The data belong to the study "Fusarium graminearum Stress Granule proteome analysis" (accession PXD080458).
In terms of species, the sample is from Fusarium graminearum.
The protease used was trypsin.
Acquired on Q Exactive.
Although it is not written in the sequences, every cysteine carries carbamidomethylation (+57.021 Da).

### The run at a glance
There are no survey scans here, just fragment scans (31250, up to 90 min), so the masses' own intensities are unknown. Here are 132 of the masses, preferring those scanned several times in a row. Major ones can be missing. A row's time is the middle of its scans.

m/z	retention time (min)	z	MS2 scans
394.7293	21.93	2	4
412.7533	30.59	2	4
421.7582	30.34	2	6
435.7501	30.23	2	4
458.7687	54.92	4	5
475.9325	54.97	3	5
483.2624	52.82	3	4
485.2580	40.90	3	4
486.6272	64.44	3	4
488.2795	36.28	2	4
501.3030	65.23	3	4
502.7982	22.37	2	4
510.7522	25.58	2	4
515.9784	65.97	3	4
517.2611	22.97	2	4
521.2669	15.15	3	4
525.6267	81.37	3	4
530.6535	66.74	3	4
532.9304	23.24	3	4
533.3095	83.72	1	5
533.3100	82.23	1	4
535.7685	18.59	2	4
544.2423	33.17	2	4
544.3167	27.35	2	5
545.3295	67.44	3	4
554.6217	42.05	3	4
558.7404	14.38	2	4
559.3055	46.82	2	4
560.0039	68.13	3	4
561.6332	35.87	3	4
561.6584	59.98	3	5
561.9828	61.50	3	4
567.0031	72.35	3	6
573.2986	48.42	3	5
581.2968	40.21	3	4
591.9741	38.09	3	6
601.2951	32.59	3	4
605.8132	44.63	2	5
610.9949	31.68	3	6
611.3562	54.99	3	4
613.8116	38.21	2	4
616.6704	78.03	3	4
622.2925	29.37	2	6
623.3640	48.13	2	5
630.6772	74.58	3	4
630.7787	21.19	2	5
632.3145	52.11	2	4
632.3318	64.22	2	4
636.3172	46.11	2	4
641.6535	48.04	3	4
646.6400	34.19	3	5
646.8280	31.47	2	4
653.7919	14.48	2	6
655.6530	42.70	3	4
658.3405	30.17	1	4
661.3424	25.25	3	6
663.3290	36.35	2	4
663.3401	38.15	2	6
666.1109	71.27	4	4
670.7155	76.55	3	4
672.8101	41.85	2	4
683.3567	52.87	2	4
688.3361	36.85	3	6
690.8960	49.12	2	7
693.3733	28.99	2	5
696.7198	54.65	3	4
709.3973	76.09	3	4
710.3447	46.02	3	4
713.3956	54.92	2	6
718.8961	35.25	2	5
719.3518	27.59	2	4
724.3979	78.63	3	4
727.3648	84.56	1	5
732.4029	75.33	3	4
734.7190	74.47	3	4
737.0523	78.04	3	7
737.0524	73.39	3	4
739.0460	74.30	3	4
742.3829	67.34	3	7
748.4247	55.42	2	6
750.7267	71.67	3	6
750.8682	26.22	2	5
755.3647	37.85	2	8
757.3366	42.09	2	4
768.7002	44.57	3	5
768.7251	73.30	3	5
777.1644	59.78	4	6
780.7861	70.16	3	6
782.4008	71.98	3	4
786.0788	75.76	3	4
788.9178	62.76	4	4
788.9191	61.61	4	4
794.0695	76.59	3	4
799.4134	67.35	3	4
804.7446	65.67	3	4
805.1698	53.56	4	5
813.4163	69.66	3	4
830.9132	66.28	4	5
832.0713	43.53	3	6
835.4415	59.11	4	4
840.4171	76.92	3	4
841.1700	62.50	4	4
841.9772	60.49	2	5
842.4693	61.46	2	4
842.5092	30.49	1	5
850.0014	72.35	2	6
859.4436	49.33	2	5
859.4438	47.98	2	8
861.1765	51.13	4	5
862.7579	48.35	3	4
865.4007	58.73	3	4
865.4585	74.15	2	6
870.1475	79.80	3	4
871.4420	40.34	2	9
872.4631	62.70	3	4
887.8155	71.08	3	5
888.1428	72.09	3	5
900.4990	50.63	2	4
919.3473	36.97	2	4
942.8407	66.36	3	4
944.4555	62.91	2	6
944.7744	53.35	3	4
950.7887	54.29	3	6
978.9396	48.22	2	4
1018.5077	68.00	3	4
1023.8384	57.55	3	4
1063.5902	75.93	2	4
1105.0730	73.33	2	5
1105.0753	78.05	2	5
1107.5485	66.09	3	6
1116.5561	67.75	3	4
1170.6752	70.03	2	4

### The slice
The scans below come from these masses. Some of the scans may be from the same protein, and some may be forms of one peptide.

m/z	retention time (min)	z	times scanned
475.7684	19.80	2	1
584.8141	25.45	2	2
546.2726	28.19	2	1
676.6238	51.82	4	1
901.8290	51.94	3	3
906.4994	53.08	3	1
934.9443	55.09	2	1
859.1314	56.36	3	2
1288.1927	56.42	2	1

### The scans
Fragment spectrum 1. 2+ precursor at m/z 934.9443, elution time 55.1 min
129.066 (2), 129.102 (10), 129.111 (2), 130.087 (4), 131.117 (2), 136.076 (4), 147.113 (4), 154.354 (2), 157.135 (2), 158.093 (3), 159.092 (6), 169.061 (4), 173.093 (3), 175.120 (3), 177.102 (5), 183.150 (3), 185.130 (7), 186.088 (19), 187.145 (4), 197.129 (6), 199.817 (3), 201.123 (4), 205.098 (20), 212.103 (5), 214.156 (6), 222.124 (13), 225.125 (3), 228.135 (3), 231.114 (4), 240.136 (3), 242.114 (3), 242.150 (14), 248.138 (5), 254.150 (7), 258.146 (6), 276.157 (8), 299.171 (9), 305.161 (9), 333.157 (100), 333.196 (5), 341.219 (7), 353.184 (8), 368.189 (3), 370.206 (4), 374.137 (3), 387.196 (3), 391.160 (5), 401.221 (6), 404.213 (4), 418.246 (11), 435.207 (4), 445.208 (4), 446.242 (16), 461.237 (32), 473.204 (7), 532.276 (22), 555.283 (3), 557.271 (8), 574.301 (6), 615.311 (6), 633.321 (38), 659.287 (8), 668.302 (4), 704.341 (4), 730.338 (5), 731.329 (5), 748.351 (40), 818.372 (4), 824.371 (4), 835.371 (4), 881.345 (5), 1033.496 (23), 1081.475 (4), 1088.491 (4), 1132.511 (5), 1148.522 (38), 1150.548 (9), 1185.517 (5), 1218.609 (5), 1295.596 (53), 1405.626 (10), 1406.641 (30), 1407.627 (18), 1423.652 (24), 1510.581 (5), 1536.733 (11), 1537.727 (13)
Peptide: FGQIQFDVWDTAGQEK
P(correct): 0.99
Peak assignments:
  147.113 y1
  276.157 y2
  404.213 y3
  461.237 y4
  532.276 y5
  633.321 y6
  748.351 y7
  1033.496 y9
  1148.522 y10
  1295.596 y11
  1423.652 y12
  1536.733 y13
  205.098 b2
  333.157 b3
  446.242 b4
  574.301 b5
  129.102 y1-H2O
  130.087 y1-NH3
  258.146 y2-H2O
  615.311 y6-H2O
  730.338 y7-H2O
  731.329 y7-NH3
  1405.626 y12-H2O
  1406.641 y12-NH3
  557.271 b5-NH3
  704.341 b6-NH3
  177.102 a2
  305.161 a3
  418.246 a4
  129.066 internal AG
  158.093 internal GQ-CO
  173.093 internal TA
  186.088 internal GQ
  214.156 internal QI-CO
  242.150 internal QI
  299.171 internal GQI
  370.206 internal QIQ
  391.160 internal QFD
  159.092 W immonium
  1537.727 y13 13C

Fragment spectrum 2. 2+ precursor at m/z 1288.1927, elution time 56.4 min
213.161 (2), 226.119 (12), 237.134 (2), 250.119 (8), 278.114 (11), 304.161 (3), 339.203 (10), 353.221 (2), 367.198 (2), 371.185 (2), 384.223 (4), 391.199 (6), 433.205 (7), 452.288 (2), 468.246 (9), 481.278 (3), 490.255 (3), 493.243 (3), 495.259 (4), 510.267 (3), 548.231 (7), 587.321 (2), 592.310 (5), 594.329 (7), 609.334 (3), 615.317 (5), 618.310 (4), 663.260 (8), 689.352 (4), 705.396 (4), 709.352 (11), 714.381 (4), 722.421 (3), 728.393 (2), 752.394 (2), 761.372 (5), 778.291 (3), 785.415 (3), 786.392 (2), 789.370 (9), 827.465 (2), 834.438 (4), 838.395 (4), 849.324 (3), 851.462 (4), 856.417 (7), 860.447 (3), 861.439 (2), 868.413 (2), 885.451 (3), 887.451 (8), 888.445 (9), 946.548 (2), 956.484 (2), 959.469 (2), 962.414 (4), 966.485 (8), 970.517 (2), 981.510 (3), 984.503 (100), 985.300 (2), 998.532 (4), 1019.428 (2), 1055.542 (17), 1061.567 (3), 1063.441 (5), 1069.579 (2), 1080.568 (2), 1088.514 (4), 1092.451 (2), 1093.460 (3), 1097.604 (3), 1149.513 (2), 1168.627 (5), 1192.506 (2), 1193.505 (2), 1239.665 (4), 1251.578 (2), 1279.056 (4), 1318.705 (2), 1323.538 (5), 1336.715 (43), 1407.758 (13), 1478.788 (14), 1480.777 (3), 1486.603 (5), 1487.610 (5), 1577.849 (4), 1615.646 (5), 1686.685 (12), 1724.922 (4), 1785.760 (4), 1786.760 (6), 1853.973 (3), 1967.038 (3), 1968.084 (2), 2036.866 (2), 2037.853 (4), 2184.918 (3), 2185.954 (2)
Peptide: LVGNPQLEFVAAPALAPPTAQVDEK
P(correct): 0.99
Peak assignments:
  490.255 y4
  618.310 y5
  689.352 y6
  887.451 y8
  984.503 y9
  1055.542 y10
  1478.788 y15
  1577.849 y16
  1724.922 y17
  1853.973 y18
  1967.038 y19
  213.161 b2
  384.223 b4
  481.278 b5
  609.334 b6
  722.421 b7
  851.462 b8
  998.532 b9
  1097.604 b10
  1168.627 b11
  1239.665 b12
  1336.715 b13
  1407.758 b14
  966.485 y9-H2O
  367.198 b4-NH3
  592.310 b6-NH3
  705.396 b7-NH3
  834.438 b8-NH3
  981.510 b9-NH3
  1080.568 b10-NH3
  1318.705 b13-H2O
  226.119 internal PQ
  339.203 internal PQL
  353.221 internal APAL
  468.246 internal PQLE
  495.259 internal PPTAQ
  594.329 internal PPTAQV
  615.317 internal PQLEF
  714.381 internal PQLEFV

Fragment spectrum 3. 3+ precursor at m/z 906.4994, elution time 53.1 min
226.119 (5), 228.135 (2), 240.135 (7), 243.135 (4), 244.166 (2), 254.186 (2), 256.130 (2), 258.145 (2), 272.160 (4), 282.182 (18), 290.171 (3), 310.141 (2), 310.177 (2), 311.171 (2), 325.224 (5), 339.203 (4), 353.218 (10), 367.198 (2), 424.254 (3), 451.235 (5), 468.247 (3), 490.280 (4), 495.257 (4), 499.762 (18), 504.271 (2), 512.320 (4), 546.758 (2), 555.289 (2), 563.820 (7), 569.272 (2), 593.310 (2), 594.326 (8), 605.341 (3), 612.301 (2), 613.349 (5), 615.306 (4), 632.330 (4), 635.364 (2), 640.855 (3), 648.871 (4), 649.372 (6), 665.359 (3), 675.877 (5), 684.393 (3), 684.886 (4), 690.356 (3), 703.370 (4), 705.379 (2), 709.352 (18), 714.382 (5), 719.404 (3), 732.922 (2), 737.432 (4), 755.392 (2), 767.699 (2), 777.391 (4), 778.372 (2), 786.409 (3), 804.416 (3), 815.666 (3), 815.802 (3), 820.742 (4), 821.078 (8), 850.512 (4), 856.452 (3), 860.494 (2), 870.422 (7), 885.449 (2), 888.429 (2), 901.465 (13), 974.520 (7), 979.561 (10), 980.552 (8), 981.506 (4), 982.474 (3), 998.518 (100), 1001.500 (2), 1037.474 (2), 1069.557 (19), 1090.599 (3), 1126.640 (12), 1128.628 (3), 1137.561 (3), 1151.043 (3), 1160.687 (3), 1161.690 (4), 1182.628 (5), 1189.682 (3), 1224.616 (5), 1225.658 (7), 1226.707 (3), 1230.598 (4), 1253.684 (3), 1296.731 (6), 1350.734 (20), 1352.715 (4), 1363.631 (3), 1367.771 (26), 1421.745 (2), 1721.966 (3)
Peptide: KLVGNPQLEFVAAPALAPPTAQVDE(+14.02)K
P(correct): 0.90
Peak assignments:
  290.171 y2
  504.271 y4
  632.330 y5
  703.370 y6
  804.416 y7
  901.465 y8
  451.235 y8^2
  998.518 y9
  499.762 y9^2
  1069.557 y10
  1182.628 y11
  1253.684 y12
  1350.734 y13
  675.877 y13^2
  1421.745 y14
  512.320 b5
  737.432 b7
  850.512 b8
  979.561 b9
  490.280 b9^2
  1126.640 b10
  563.820 b10^2
  613.349 b11^2
  1296.731 b12
  648.871 b12^2
  1367.771 b13
  684.393 b13^2
  732.922 b14^2
  860.494 b17^2
  272.160 y2-H2O
  615.306 y5-NH3
  786.409 y7-H2O
  981.506 y9-NH3
  226.119 internal PQ
  228.135 internal QV
  240.135 internal AAP
  243.135 internal LE
  282.182 internal PAL
  311.171 internal AAPA
  339.203 internal PQL
  353.218 internal APAL
  367.198 internal APPT
  468.247 internal PQLE
  495.257 internal PPTAQ
  594.326 internal PPTAQV
  612.301 internal PTAQVD
  714.382 internal PQLEFV

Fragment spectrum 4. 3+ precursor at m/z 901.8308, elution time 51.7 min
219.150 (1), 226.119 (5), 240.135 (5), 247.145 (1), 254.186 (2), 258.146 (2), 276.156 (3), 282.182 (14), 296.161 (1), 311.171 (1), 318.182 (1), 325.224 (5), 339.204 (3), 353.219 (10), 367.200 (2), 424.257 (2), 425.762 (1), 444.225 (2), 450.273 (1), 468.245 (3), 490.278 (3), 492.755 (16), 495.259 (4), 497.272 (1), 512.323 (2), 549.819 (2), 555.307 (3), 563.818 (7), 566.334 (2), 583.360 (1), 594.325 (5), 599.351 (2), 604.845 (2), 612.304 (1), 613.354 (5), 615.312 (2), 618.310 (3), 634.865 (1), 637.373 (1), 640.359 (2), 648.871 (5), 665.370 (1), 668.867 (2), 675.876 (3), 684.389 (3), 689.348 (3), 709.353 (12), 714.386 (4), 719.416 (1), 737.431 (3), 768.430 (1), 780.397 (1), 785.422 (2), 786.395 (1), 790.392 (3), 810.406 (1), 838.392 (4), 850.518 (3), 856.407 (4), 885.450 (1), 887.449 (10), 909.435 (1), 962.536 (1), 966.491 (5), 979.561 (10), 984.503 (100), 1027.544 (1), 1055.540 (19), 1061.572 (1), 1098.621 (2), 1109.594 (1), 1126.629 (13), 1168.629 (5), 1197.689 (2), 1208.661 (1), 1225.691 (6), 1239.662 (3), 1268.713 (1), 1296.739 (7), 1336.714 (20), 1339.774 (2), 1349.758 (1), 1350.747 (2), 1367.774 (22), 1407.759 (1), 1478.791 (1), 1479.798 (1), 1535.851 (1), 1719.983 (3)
Compared with scan 3, this peptide measures about 14.01 Da lighter. The peaks in common include that scan's b9^2, b10, b10^2, b11^2, b12, b12^2, b13 and b13^2. Shifted by that mass, divided by the ion's charge: scan 3's y5 to 618.310, y6 to 689.348, y7 to 790.392, y8 to 887.449, y8^2 to 444.225.
Peptide: KLVGNPQLEFVAAPALAPPTAQVDEK
P(correct): 0.99
Peak assignments:
  276.156 y2
  618.310 y5
  689.348 y6
  790.392 y7
  887.449 y8
  444.225 y8^2
  984.503 y9
  492.755 y9^2
  1055.540 y10
  1168.629 y11
  1239.662 y12
  1336.714 y13
  668.867 y13^2
  1407.759 y14
  1478.791 y15
  512.323 b5
  737.431 b7
  850.518 b8
  425.762 b8^2
  979.561 b9
  490.278 b9^2
  1126.629 b10
  563.818 b10^2
  1225.691 b11
  613.354 b11^2
  1296.739 b12
  648.871 b12^2
  1367.774 b13
  684.389 b13^2
  1535.851 b15
  768.430 b15^2
  1719.983 b17
  258.146 y2-H2O
  966.491 y9-H2O
  719.416 b7-H2O
  962.536 b9-NH3
  1109.594 b10-NH3
  555.307 b10-NH3^2
  1208.661 b11-NH3
  604.845 b11-NH3^2
  640.359 b12-NH3^2
  1349.758 b13-H2O
  1350.747 b13-NH3
  675.876 b13-NH3^2
  1098.621 b22-H2O^2
  1339.774 a13
  219.150 internal FV-CO
  226.119 internal PQ
  240.135 internal AAP
  247.145 internal FV
  282.182 internal PAL
  296.161 internal PPT
  311.171 internal AAPA
  318.182 internal FVA
  339.204 internal PQL
  353.219 internal APAL
  367.200 internal APPT
  450.273 internal PALAP
  468.245 internal PQLE
  495.259 internal PPTAQ
  497.272 internal PTAQV
  594.325 internal PPTAQV
  612.304 internal PTAQVD
  615.312 internal PQLEF
  714.386 internal PQLEFV
  1479.798 y15 13C

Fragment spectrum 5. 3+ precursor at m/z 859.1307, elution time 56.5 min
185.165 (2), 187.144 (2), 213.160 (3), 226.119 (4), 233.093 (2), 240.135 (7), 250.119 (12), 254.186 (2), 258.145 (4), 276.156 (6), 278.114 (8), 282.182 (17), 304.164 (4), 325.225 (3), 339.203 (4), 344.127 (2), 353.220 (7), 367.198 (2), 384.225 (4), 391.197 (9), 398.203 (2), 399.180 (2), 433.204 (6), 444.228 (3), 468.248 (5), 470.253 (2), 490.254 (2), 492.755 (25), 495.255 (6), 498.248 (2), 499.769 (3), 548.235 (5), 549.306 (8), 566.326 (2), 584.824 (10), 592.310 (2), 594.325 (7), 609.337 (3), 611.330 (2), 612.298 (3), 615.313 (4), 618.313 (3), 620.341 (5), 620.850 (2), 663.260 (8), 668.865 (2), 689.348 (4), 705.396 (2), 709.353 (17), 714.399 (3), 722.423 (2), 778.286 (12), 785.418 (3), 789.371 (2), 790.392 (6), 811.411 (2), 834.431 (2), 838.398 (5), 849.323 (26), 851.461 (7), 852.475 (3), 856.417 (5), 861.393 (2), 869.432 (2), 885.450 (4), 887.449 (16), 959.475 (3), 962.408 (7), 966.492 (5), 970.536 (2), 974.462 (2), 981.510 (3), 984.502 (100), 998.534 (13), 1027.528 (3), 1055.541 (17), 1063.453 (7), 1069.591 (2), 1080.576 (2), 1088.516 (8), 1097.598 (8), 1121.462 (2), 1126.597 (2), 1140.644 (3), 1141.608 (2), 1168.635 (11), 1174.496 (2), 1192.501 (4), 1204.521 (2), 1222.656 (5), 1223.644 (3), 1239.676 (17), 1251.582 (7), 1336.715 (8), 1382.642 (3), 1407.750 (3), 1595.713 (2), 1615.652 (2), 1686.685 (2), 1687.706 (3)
The same neutral mass as scan 2, in a different charge state and at about the same time. Shared peaks include scan 2's b13, b14, y4, y5, y6, y8, y9 and y10.
Peptide: LVGNPQLEFVAAPALAPPTAQVDEK
P(correct): 0.99
Peak assignments:
  276.156 y2
  490.254 y4
  618.313 y5
  689.348 y6
  790.392 y7
  887.449 y8
  444.228 y8^2
  984.502 y9
  492.755 y9^2
  1055.541 y10
  584.824 y11^2
  620.341 y12^2
  668.865 y13^2
  213.160 b2
  384.225 b4
  609.337 b6
  722.423 b7
  851.461 b8
  998.534 b9
  1097.598 b10
  1168.635 b11
  1239.676 b12
  1336.715 b13
  1407.750 b14
  258.145 y2-H2O
  869.432 y8-H2O
  966.492 y9-H2O
  611.330 y12-H2O^2
  367.198 b4-NH3
  592.310 b6-NH3
  705.396 b7-NH3
  834.431 b8-NH3
  981.510 b9-NH3
  1080.576 b10-NH3
  1222.656 b12-NH3
  185.165 a2
  970.536 a9
  1140.644 a11
  226.119 internal PQ
  240.135 internal AAP
  282.182 internal PAL
  339.203 internal PQL
  353.220 internal APAL
  398.203 internal PTAQ
  468.248 internal PQLE
  495.255 internal PPTAQ
  594.325 internal PPTAQV
  612.298 internal PTAQVD
  615.313 internal PQLEF

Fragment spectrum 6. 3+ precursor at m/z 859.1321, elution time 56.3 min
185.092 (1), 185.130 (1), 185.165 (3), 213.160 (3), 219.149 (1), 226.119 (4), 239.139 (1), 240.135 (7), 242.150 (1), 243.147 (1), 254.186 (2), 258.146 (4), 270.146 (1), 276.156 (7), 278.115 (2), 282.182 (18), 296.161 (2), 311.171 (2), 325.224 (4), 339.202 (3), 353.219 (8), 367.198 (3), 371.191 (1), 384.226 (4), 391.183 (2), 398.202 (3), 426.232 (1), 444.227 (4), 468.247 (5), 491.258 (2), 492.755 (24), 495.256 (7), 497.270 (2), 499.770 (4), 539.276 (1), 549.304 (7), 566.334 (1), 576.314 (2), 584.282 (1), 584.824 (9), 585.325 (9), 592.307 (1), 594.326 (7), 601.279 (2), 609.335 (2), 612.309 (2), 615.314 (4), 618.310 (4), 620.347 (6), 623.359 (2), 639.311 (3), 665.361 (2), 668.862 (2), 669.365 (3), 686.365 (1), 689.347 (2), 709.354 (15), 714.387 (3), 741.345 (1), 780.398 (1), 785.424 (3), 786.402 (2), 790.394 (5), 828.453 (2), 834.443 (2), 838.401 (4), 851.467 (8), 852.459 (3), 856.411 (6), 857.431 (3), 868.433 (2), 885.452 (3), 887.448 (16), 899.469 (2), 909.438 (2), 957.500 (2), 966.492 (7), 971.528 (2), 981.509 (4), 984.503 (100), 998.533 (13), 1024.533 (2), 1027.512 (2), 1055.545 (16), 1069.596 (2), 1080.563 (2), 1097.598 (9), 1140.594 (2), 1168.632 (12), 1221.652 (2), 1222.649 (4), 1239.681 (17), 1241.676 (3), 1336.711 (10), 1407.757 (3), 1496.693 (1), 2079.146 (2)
The same neutral mass as scan 2, in a different charge state and at about the same time. Shared peaks include that scan's b12, b13, b14, y5, y6, y8, y9 and y10.
Peptide: LVGNPQLEFVAAPALAPPTAQVDEK
P(correct): 0.99
Peak assignments:
  276.156 y2
  391.183 y3
  618.310 y5
  689.347 y6
  790.394 y7
  887.448 y8
  444.227 y8^2
  984.503 y9
  492.755 y9^2
  1055.545 y10
  584.824 y11^2
  668.862 y13^2
  213.160 b2
  384.226 b4
  609.335 b6
  851.467 b8
  998.533 b9
  1097.598 b10
  1168.632 b11
  1239.681 b12
  1336.711 b13
  1407.757 b14
  258.146 y2-H2O
  601.279 y5-NH3
  966.492 y9-H2O
  367.198 b4-NH3
  592.307 b6-NH3
  834.443 b8-NH3
  981.509 b9-NH3
  1080.563 b10-NH3
  1221.652 b12-H2O
  1222.649 b12-NH3
  185.165 a2
  185.130 internal AL
  226.119 internal PQ
  240.135 internal AAP
  242.150 internal QL
  270.146 internal PTA
  282.182 internal PAL
  296.161 internal PPT
  311.171 internal AAPA
  339.202 internal PQL
  353.219 internal APAL
  371.191 internal QLE
  398.202 internal PTAQ
  468.247 internal PQLE
  495.256 internal PPTAQ
  497.270 internal PTAQV
  594.326 internal PPTAQV
  615.314 internal PQLEF
  714.387 internal PQLEFV
  585.325 y11^2 13C
  669.365 y13^2 13C

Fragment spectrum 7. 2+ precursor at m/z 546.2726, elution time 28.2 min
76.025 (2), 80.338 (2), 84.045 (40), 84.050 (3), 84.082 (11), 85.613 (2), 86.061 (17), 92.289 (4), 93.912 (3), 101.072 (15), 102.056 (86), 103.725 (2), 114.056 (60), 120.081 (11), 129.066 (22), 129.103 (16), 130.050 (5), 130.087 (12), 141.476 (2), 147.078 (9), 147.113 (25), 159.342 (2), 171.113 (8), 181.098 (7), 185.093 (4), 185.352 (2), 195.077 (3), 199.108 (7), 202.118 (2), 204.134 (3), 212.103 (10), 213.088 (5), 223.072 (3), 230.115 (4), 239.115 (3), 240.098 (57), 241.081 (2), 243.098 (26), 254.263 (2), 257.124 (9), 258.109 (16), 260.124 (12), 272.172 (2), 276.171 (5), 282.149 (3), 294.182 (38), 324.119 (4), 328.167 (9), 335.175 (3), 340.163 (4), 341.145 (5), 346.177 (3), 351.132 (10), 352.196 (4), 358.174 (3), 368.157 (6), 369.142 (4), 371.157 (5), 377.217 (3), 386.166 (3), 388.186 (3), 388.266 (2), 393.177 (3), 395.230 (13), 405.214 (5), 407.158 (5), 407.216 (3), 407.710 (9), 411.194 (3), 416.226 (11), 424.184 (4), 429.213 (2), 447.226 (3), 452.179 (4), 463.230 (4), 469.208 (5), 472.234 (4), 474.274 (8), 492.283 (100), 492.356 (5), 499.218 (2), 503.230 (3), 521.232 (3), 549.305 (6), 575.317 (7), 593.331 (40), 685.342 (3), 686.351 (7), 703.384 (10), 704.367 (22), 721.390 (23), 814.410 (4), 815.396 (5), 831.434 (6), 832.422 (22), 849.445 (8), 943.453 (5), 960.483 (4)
Peptide: (+42.01)-AEQQTPTFK
P(correct): 0.99
Peak assignments:
  147.113 y1
  294.182 y2
  395.230 y3
  492.283 y4
  593.331 y5
  721.390 y6
  849.445 y7
  114.056 b1
  243.098 b2
  371.157 b3
  499.218 b4
  129.103 y1-H2O
  130.087 y1-NH3
  276.171 y2-H2O
  377.217 y3-H2O
  474.274 y4-H2O
  575.317 y5-H2O
  703.384 y6-H2O
  704.367 y6-NH3
  352.196 y6-H2O^2
  831.434 y7-H2O
  832.422 y7-NH3
  416.226 y7-H2O^2
  960.483 y8-H2O
  86.061 a1
  171.113 internal TP-CO
  181.098 internal TP-H2O
  199.108 internal TP
  202.118 internal QT-CO
  212.103 internal QT-H2O
  230.115 internal QT
  240.098 internal EQ-H2O
  257.124 internal QQ
  258.109 internal EQ
  328.167 internal PTF-H2O
  340.163 internal QQT-H2O
  346.177 internal PTF
  358.174 internal QQT
  368.157 internal EQQ-H2O
  386.166 internal EQQ
  447.226 internal TPTF
  84.045 E-H2O immonium
  84.082 K-NH3 immonium
  101.072 Q immonium
  102.056 E immonium
  120.081 F immonium

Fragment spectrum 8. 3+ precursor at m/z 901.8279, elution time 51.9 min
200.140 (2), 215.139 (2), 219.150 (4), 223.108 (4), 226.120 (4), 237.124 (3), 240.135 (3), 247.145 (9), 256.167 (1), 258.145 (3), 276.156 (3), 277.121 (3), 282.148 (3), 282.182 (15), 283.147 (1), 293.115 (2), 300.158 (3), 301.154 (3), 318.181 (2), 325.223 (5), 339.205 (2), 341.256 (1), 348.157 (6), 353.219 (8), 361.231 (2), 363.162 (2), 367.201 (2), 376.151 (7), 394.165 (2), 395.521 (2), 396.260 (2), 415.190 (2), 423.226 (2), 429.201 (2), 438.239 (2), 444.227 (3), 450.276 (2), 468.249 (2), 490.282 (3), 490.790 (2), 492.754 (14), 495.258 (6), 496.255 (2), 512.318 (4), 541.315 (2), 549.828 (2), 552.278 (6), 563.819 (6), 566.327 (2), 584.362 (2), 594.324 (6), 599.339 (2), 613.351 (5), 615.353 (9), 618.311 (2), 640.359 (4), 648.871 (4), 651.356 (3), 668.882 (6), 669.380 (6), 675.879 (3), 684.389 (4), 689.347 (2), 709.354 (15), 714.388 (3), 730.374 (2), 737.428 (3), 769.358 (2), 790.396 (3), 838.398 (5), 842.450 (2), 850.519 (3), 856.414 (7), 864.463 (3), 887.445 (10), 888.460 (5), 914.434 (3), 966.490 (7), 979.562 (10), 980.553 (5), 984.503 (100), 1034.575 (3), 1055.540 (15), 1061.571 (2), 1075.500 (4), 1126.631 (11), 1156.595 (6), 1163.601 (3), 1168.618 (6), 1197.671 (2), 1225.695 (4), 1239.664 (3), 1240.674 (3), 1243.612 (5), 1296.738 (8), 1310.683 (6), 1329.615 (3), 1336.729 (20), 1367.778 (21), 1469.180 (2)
Same precursor as scan 4 and at about the same time. The peaks in common include that scan's y8, y8^2, y9, y9^2, y10, y11, y12 and y13.
Peptide: KLVGNPQLEFVAAPALAPPTAQVDEK
P(correct): 0.99
Peak assignments:
  276.156 y2
  618.311 y5
  689.347 y6
  790.396 y7
  887.445 y8
  444.227 y8^2
  984.503 y9
  492.754 y9^2
  1055.540 y10
  1168.618 y11
  1239.664 y12
  1336.729 y13
  341.256 b3
  512.318 b5
  737.428 b7
  850.519 b8
  979.562 b9
  490.282 b9^2
  1126.631 b10
  563.819 b10^2
  1225.695 b11
  613.351 b11^2
  1296.738 b12
  648.871 b12^2
  1367.778 b13
  684.389 b13^2
  258.145 y2-H2O
  966.490 y9-H2O
  640.359 b12-NH3^2
  675.879 b13-NH3^2
  1034.575 b21-H2O^2
  219.150 internal FV-CO
  226.120 internal PQ
  240.135 internal AAP
  247.145 internal FV
  256.167 internal ALA
  277.121 internal EF
  282.182 internal PAL
  301.154 internal TAQ
  318.181 internal FVA
  339.205 internal PQL
  353.219 internal APAL
  367.201 internal APPT
  468.249 internal PQLE
  495.258 internal PPTAQ
  594.324 internal PPTAQV
  714.388 internal PQLEFV
  1240.674 y12 13C

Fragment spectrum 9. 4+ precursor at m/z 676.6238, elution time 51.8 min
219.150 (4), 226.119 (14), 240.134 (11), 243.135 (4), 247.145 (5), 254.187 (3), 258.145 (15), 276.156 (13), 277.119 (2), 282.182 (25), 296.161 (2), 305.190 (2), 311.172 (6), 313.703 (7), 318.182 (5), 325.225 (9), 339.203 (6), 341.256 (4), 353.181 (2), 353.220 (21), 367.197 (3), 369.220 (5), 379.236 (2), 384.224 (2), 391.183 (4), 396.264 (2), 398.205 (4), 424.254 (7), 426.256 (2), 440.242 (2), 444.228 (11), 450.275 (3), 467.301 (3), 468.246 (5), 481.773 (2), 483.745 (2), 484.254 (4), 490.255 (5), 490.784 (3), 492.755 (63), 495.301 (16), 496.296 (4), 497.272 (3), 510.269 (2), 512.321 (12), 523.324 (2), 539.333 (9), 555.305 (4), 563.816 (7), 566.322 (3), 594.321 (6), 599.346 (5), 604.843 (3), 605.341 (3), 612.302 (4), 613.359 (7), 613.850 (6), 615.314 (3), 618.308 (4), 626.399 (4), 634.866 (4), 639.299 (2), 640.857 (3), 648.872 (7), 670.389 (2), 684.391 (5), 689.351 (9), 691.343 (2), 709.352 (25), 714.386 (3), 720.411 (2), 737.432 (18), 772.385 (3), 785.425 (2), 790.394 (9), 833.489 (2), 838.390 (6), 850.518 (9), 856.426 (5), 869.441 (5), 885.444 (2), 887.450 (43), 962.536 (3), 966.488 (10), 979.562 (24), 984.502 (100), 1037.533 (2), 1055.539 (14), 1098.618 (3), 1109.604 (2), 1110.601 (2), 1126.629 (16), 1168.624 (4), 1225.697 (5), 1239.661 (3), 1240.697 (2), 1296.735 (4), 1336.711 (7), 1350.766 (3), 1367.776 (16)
The same neutral mass as scan 8, at another charge and at about the same time. Recurring here: scan 8's y8, y8^2, y9, y9^2, y10, y11, y12 and y13.
Peptide: KLVGNPQLEFVAAPALAPPTAQVDEK
P(correct): 0.99
Peak assignments:
  276.156 y2
  391.183 y3
  490.255 y4
  618.308 y5
  689.351 y6
  790.394 y7
  887.450 y8
  444.228 y8^2
  984.502 y9
  492.755 y9^2
  1055.539 y10
  1168.624 y11
  1239.661 y12
  1336.711 y13
  341.256 b3
  512.321 b5
  305.190 b6^2
  737.432 b7
  369.220 b7^2
  850.518 b8
  979.562 b9
  1126.629 b10
  563.816 b10^2
  1225.697 b11
  613.359 b11^2
  1296.735 b12
  648.872 b12^2
  1367.776 b13
  684.391 b13^2
  258.145 y2-H2O
  772.385 y7-H2O
  869.441 y8-H2O
  966.488 y9-H2O
  483.745 y9-H2O^2
  1037.533 y10-H2O
  720.411 b7-NH3
  833.489 b8-NH3
  962.536 b9-NH3
  481.773 b9-NH3^2
  1109.604 b10-NH3
  555.305 b10-NH3^2
  604.843 b11-NH3^2
  1098.618 b22-H2O^2
  219.150 internal FV-CO
  226.119 internal PQ
  240.134 internal AAP
  243.135 internal LE
  247.145 internal FV
  277.119 internal EF
  282.182 internal PAL
  296.161 internal PPT
  311.172 internal AAPA
  318.182 internal FVA
  339.203 internal PQL
  353.220 internal APAL
  367.197 internal APPT
  379.236 internal LAPP
  384.224 internal LVGN
  398.205 internal PTAQ
  450.275 internal PALAP
  468.246 internal PQLE
  497.272 internal PTAQV
  612.302 internal PTAQVD
  615.314 internal PQLEF
  714.386 internal PQLEFV
  605.341 b11-NH3^2 13C
  1110.601 b10-NH3 13C

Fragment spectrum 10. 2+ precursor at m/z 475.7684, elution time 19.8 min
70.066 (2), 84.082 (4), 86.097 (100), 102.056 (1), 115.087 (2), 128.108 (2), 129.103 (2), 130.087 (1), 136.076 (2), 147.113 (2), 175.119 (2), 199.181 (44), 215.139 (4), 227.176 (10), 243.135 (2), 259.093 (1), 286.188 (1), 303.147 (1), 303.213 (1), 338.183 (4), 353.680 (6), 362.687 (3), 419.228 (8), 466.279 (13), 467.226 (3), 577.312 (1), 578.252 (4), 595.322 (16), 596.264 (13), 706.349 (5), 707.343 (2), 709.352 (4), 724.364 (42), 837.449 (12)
Peptide: LLEEYRK
P(correct): 0.99
Peak assignments:
  147.113 y1
  303.213 y2
  466.279 y3
  595.322 y4
  724.364 y5
  362.687 y5^2
  837.449 y6
  419.228 y6^2
  227.176 b2
  129.103 y1-H2O
  130.087 y1-NH3
  286.188 y2-NH3
  577.312 y4-H2O
  706.349 y5-H2O
  707.343 y5-NH3
  353.680 y5-H2O^2
  199.181 a2
  215.139 internal LE-CO
  243.135 internal LE
  259.093 internal EE
  84.082 K-NH3 immonium
  86.097 L/I immonium
  102.056 E immonium
  136.076 Y immonium

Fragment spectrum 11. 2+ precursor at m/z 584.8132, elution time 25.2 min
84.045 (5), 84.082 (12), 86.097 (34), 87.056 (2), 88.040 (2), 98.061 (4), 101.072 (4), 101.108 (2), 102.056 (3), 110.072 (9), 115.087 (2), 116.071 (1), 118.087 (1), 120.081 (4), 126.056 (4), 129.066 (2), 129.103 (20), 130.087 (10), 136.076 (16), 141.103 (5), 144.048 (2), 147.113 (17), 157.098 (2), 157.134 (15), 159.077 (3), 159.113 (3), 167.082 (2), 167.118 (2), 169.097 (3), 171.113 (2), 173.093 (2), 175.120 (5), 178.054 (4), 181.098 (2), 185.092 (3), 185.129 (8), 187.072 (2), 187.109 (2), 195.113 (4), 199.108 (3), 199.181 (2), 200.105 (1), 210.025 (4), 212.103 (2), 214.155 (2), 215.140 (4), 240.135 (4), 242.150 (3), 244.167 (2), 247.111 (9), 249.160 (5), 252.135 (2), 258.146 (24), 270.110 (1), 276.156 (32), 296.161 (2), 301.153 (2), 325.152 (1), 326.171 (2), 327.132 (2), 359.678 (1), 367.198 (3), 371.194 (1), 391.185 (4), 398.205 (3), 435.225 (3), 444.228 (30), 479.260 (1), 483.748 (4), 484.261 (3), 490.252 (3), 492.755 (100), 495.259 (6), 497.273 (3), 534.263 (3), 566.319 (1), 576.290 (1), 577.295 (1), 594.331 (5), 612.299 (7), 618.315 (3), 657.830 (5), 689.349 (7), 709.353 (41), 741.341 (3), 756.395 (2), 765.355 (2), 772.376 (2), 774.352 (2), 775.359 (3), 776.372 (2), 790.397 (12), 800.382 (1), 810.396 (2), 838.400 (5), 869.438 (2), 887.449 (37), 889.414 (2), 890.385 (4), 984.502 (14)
Compared with scan 5, this peptide measures about 1406.76 Da lighter. Recurring here: that scan's y4, y5, y6, y7, y8, y8^2, y9 and y9^2.
Peptide: LAPPTAQVDEK
P(correct): 0.99
Peak assignments:
  147.113 y1
  276.156 y2
  391.185 y3
  490.252 y4
  618.315 y5
  689.349 y6
  790.397 y7
  887.449 y8
  444.228 y8^2
  984.502 y9
  492.755 y9^2
  185.129 b2
  129.103 y1-H2O
  130.087 y1-NH3
  258.146 y2-H2O
  869.438 y8-H2O
  435.225 y8-H2O^2
  483.748 y9-H2O^2
  167.118 b2-H2O
  157.134 a2
  141.103 internal AP-CO
  169.097 internal AP
  171.113 internal PT-CO
  173.093 internal TA
  181.098 internal PT-H2O
  195.113 internal PP
  199.108 internal PT
  200.105 internal AQ
  296.161 internal PPT
  301.153 internal TAQ
  367.198 internal APPT
  398.205 internal PTAQ
  495.259 internal PPTAQ
  497.273 internal PTAQV
  594.331 internal PPTAQV
  612.299 internal PTAQVD
  84.045 E-H2O immonium
  84.082 K-NH3 immonium
  86.097 L/I immonium
  88.040 D immonium
  101.072 Q immonium
  101.108 K immonium
  102.056 E immonium

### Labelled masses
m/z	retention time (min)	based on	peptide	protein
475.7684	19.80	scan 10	LLEEYRK	GTP-binding nuclear protein (A0A2H3FVY2)
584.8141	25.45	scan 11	LAPPTAQVDEK	GTP-binding nuclear protein (A0A2H3FVY2)
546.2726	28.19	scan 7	(+42.01)-AEQQTPTFK	GTP-binding nuclear protein (A0A2H3FVY2)
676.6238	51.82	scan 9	KLVGNPQLEFVAAPALAPPTAQVDEK	GTP-binding nuclear protein (A0A2H3FVY2)
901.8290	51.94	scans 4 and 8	KLVGNPQLEFVAAPALAPPTAQVDEK	GTP-binding nuclear protein (A0A2H3FVY2)
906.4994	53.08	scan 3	KLVGNPQLEFVAAPALAPPTAQVDE(+14.02)K	GTP-binding nuclear protein (A0A2H3FVY2)
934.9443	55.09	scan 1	FGQIQFDVWDTAGQEK	GTP-binding nuclear protein (A0A2H3FVY2)
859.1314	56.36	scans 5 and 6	LVGNPQLEFVAAPALAPPTAQVDEK	GTP-binding nuclear protein (A0A2H3FVY2)
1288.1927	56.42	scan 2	LVGNPQLEFVAAPALAPPTAQVDEK	GTP-binding nuclear protein (A0A2H3FVY2)

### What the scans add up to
- Scans 1, 2, 3, 4, 5, 6, 7, 8, 9, 10 and 11: 6 peptides of GTP-binding nuclear protein (MDCFG202_LOCUS88790, A0A2H3FVY2, Gibberella zeae). These scans cover residues 2-10, 54-69 and 165-197 of its 216 residues.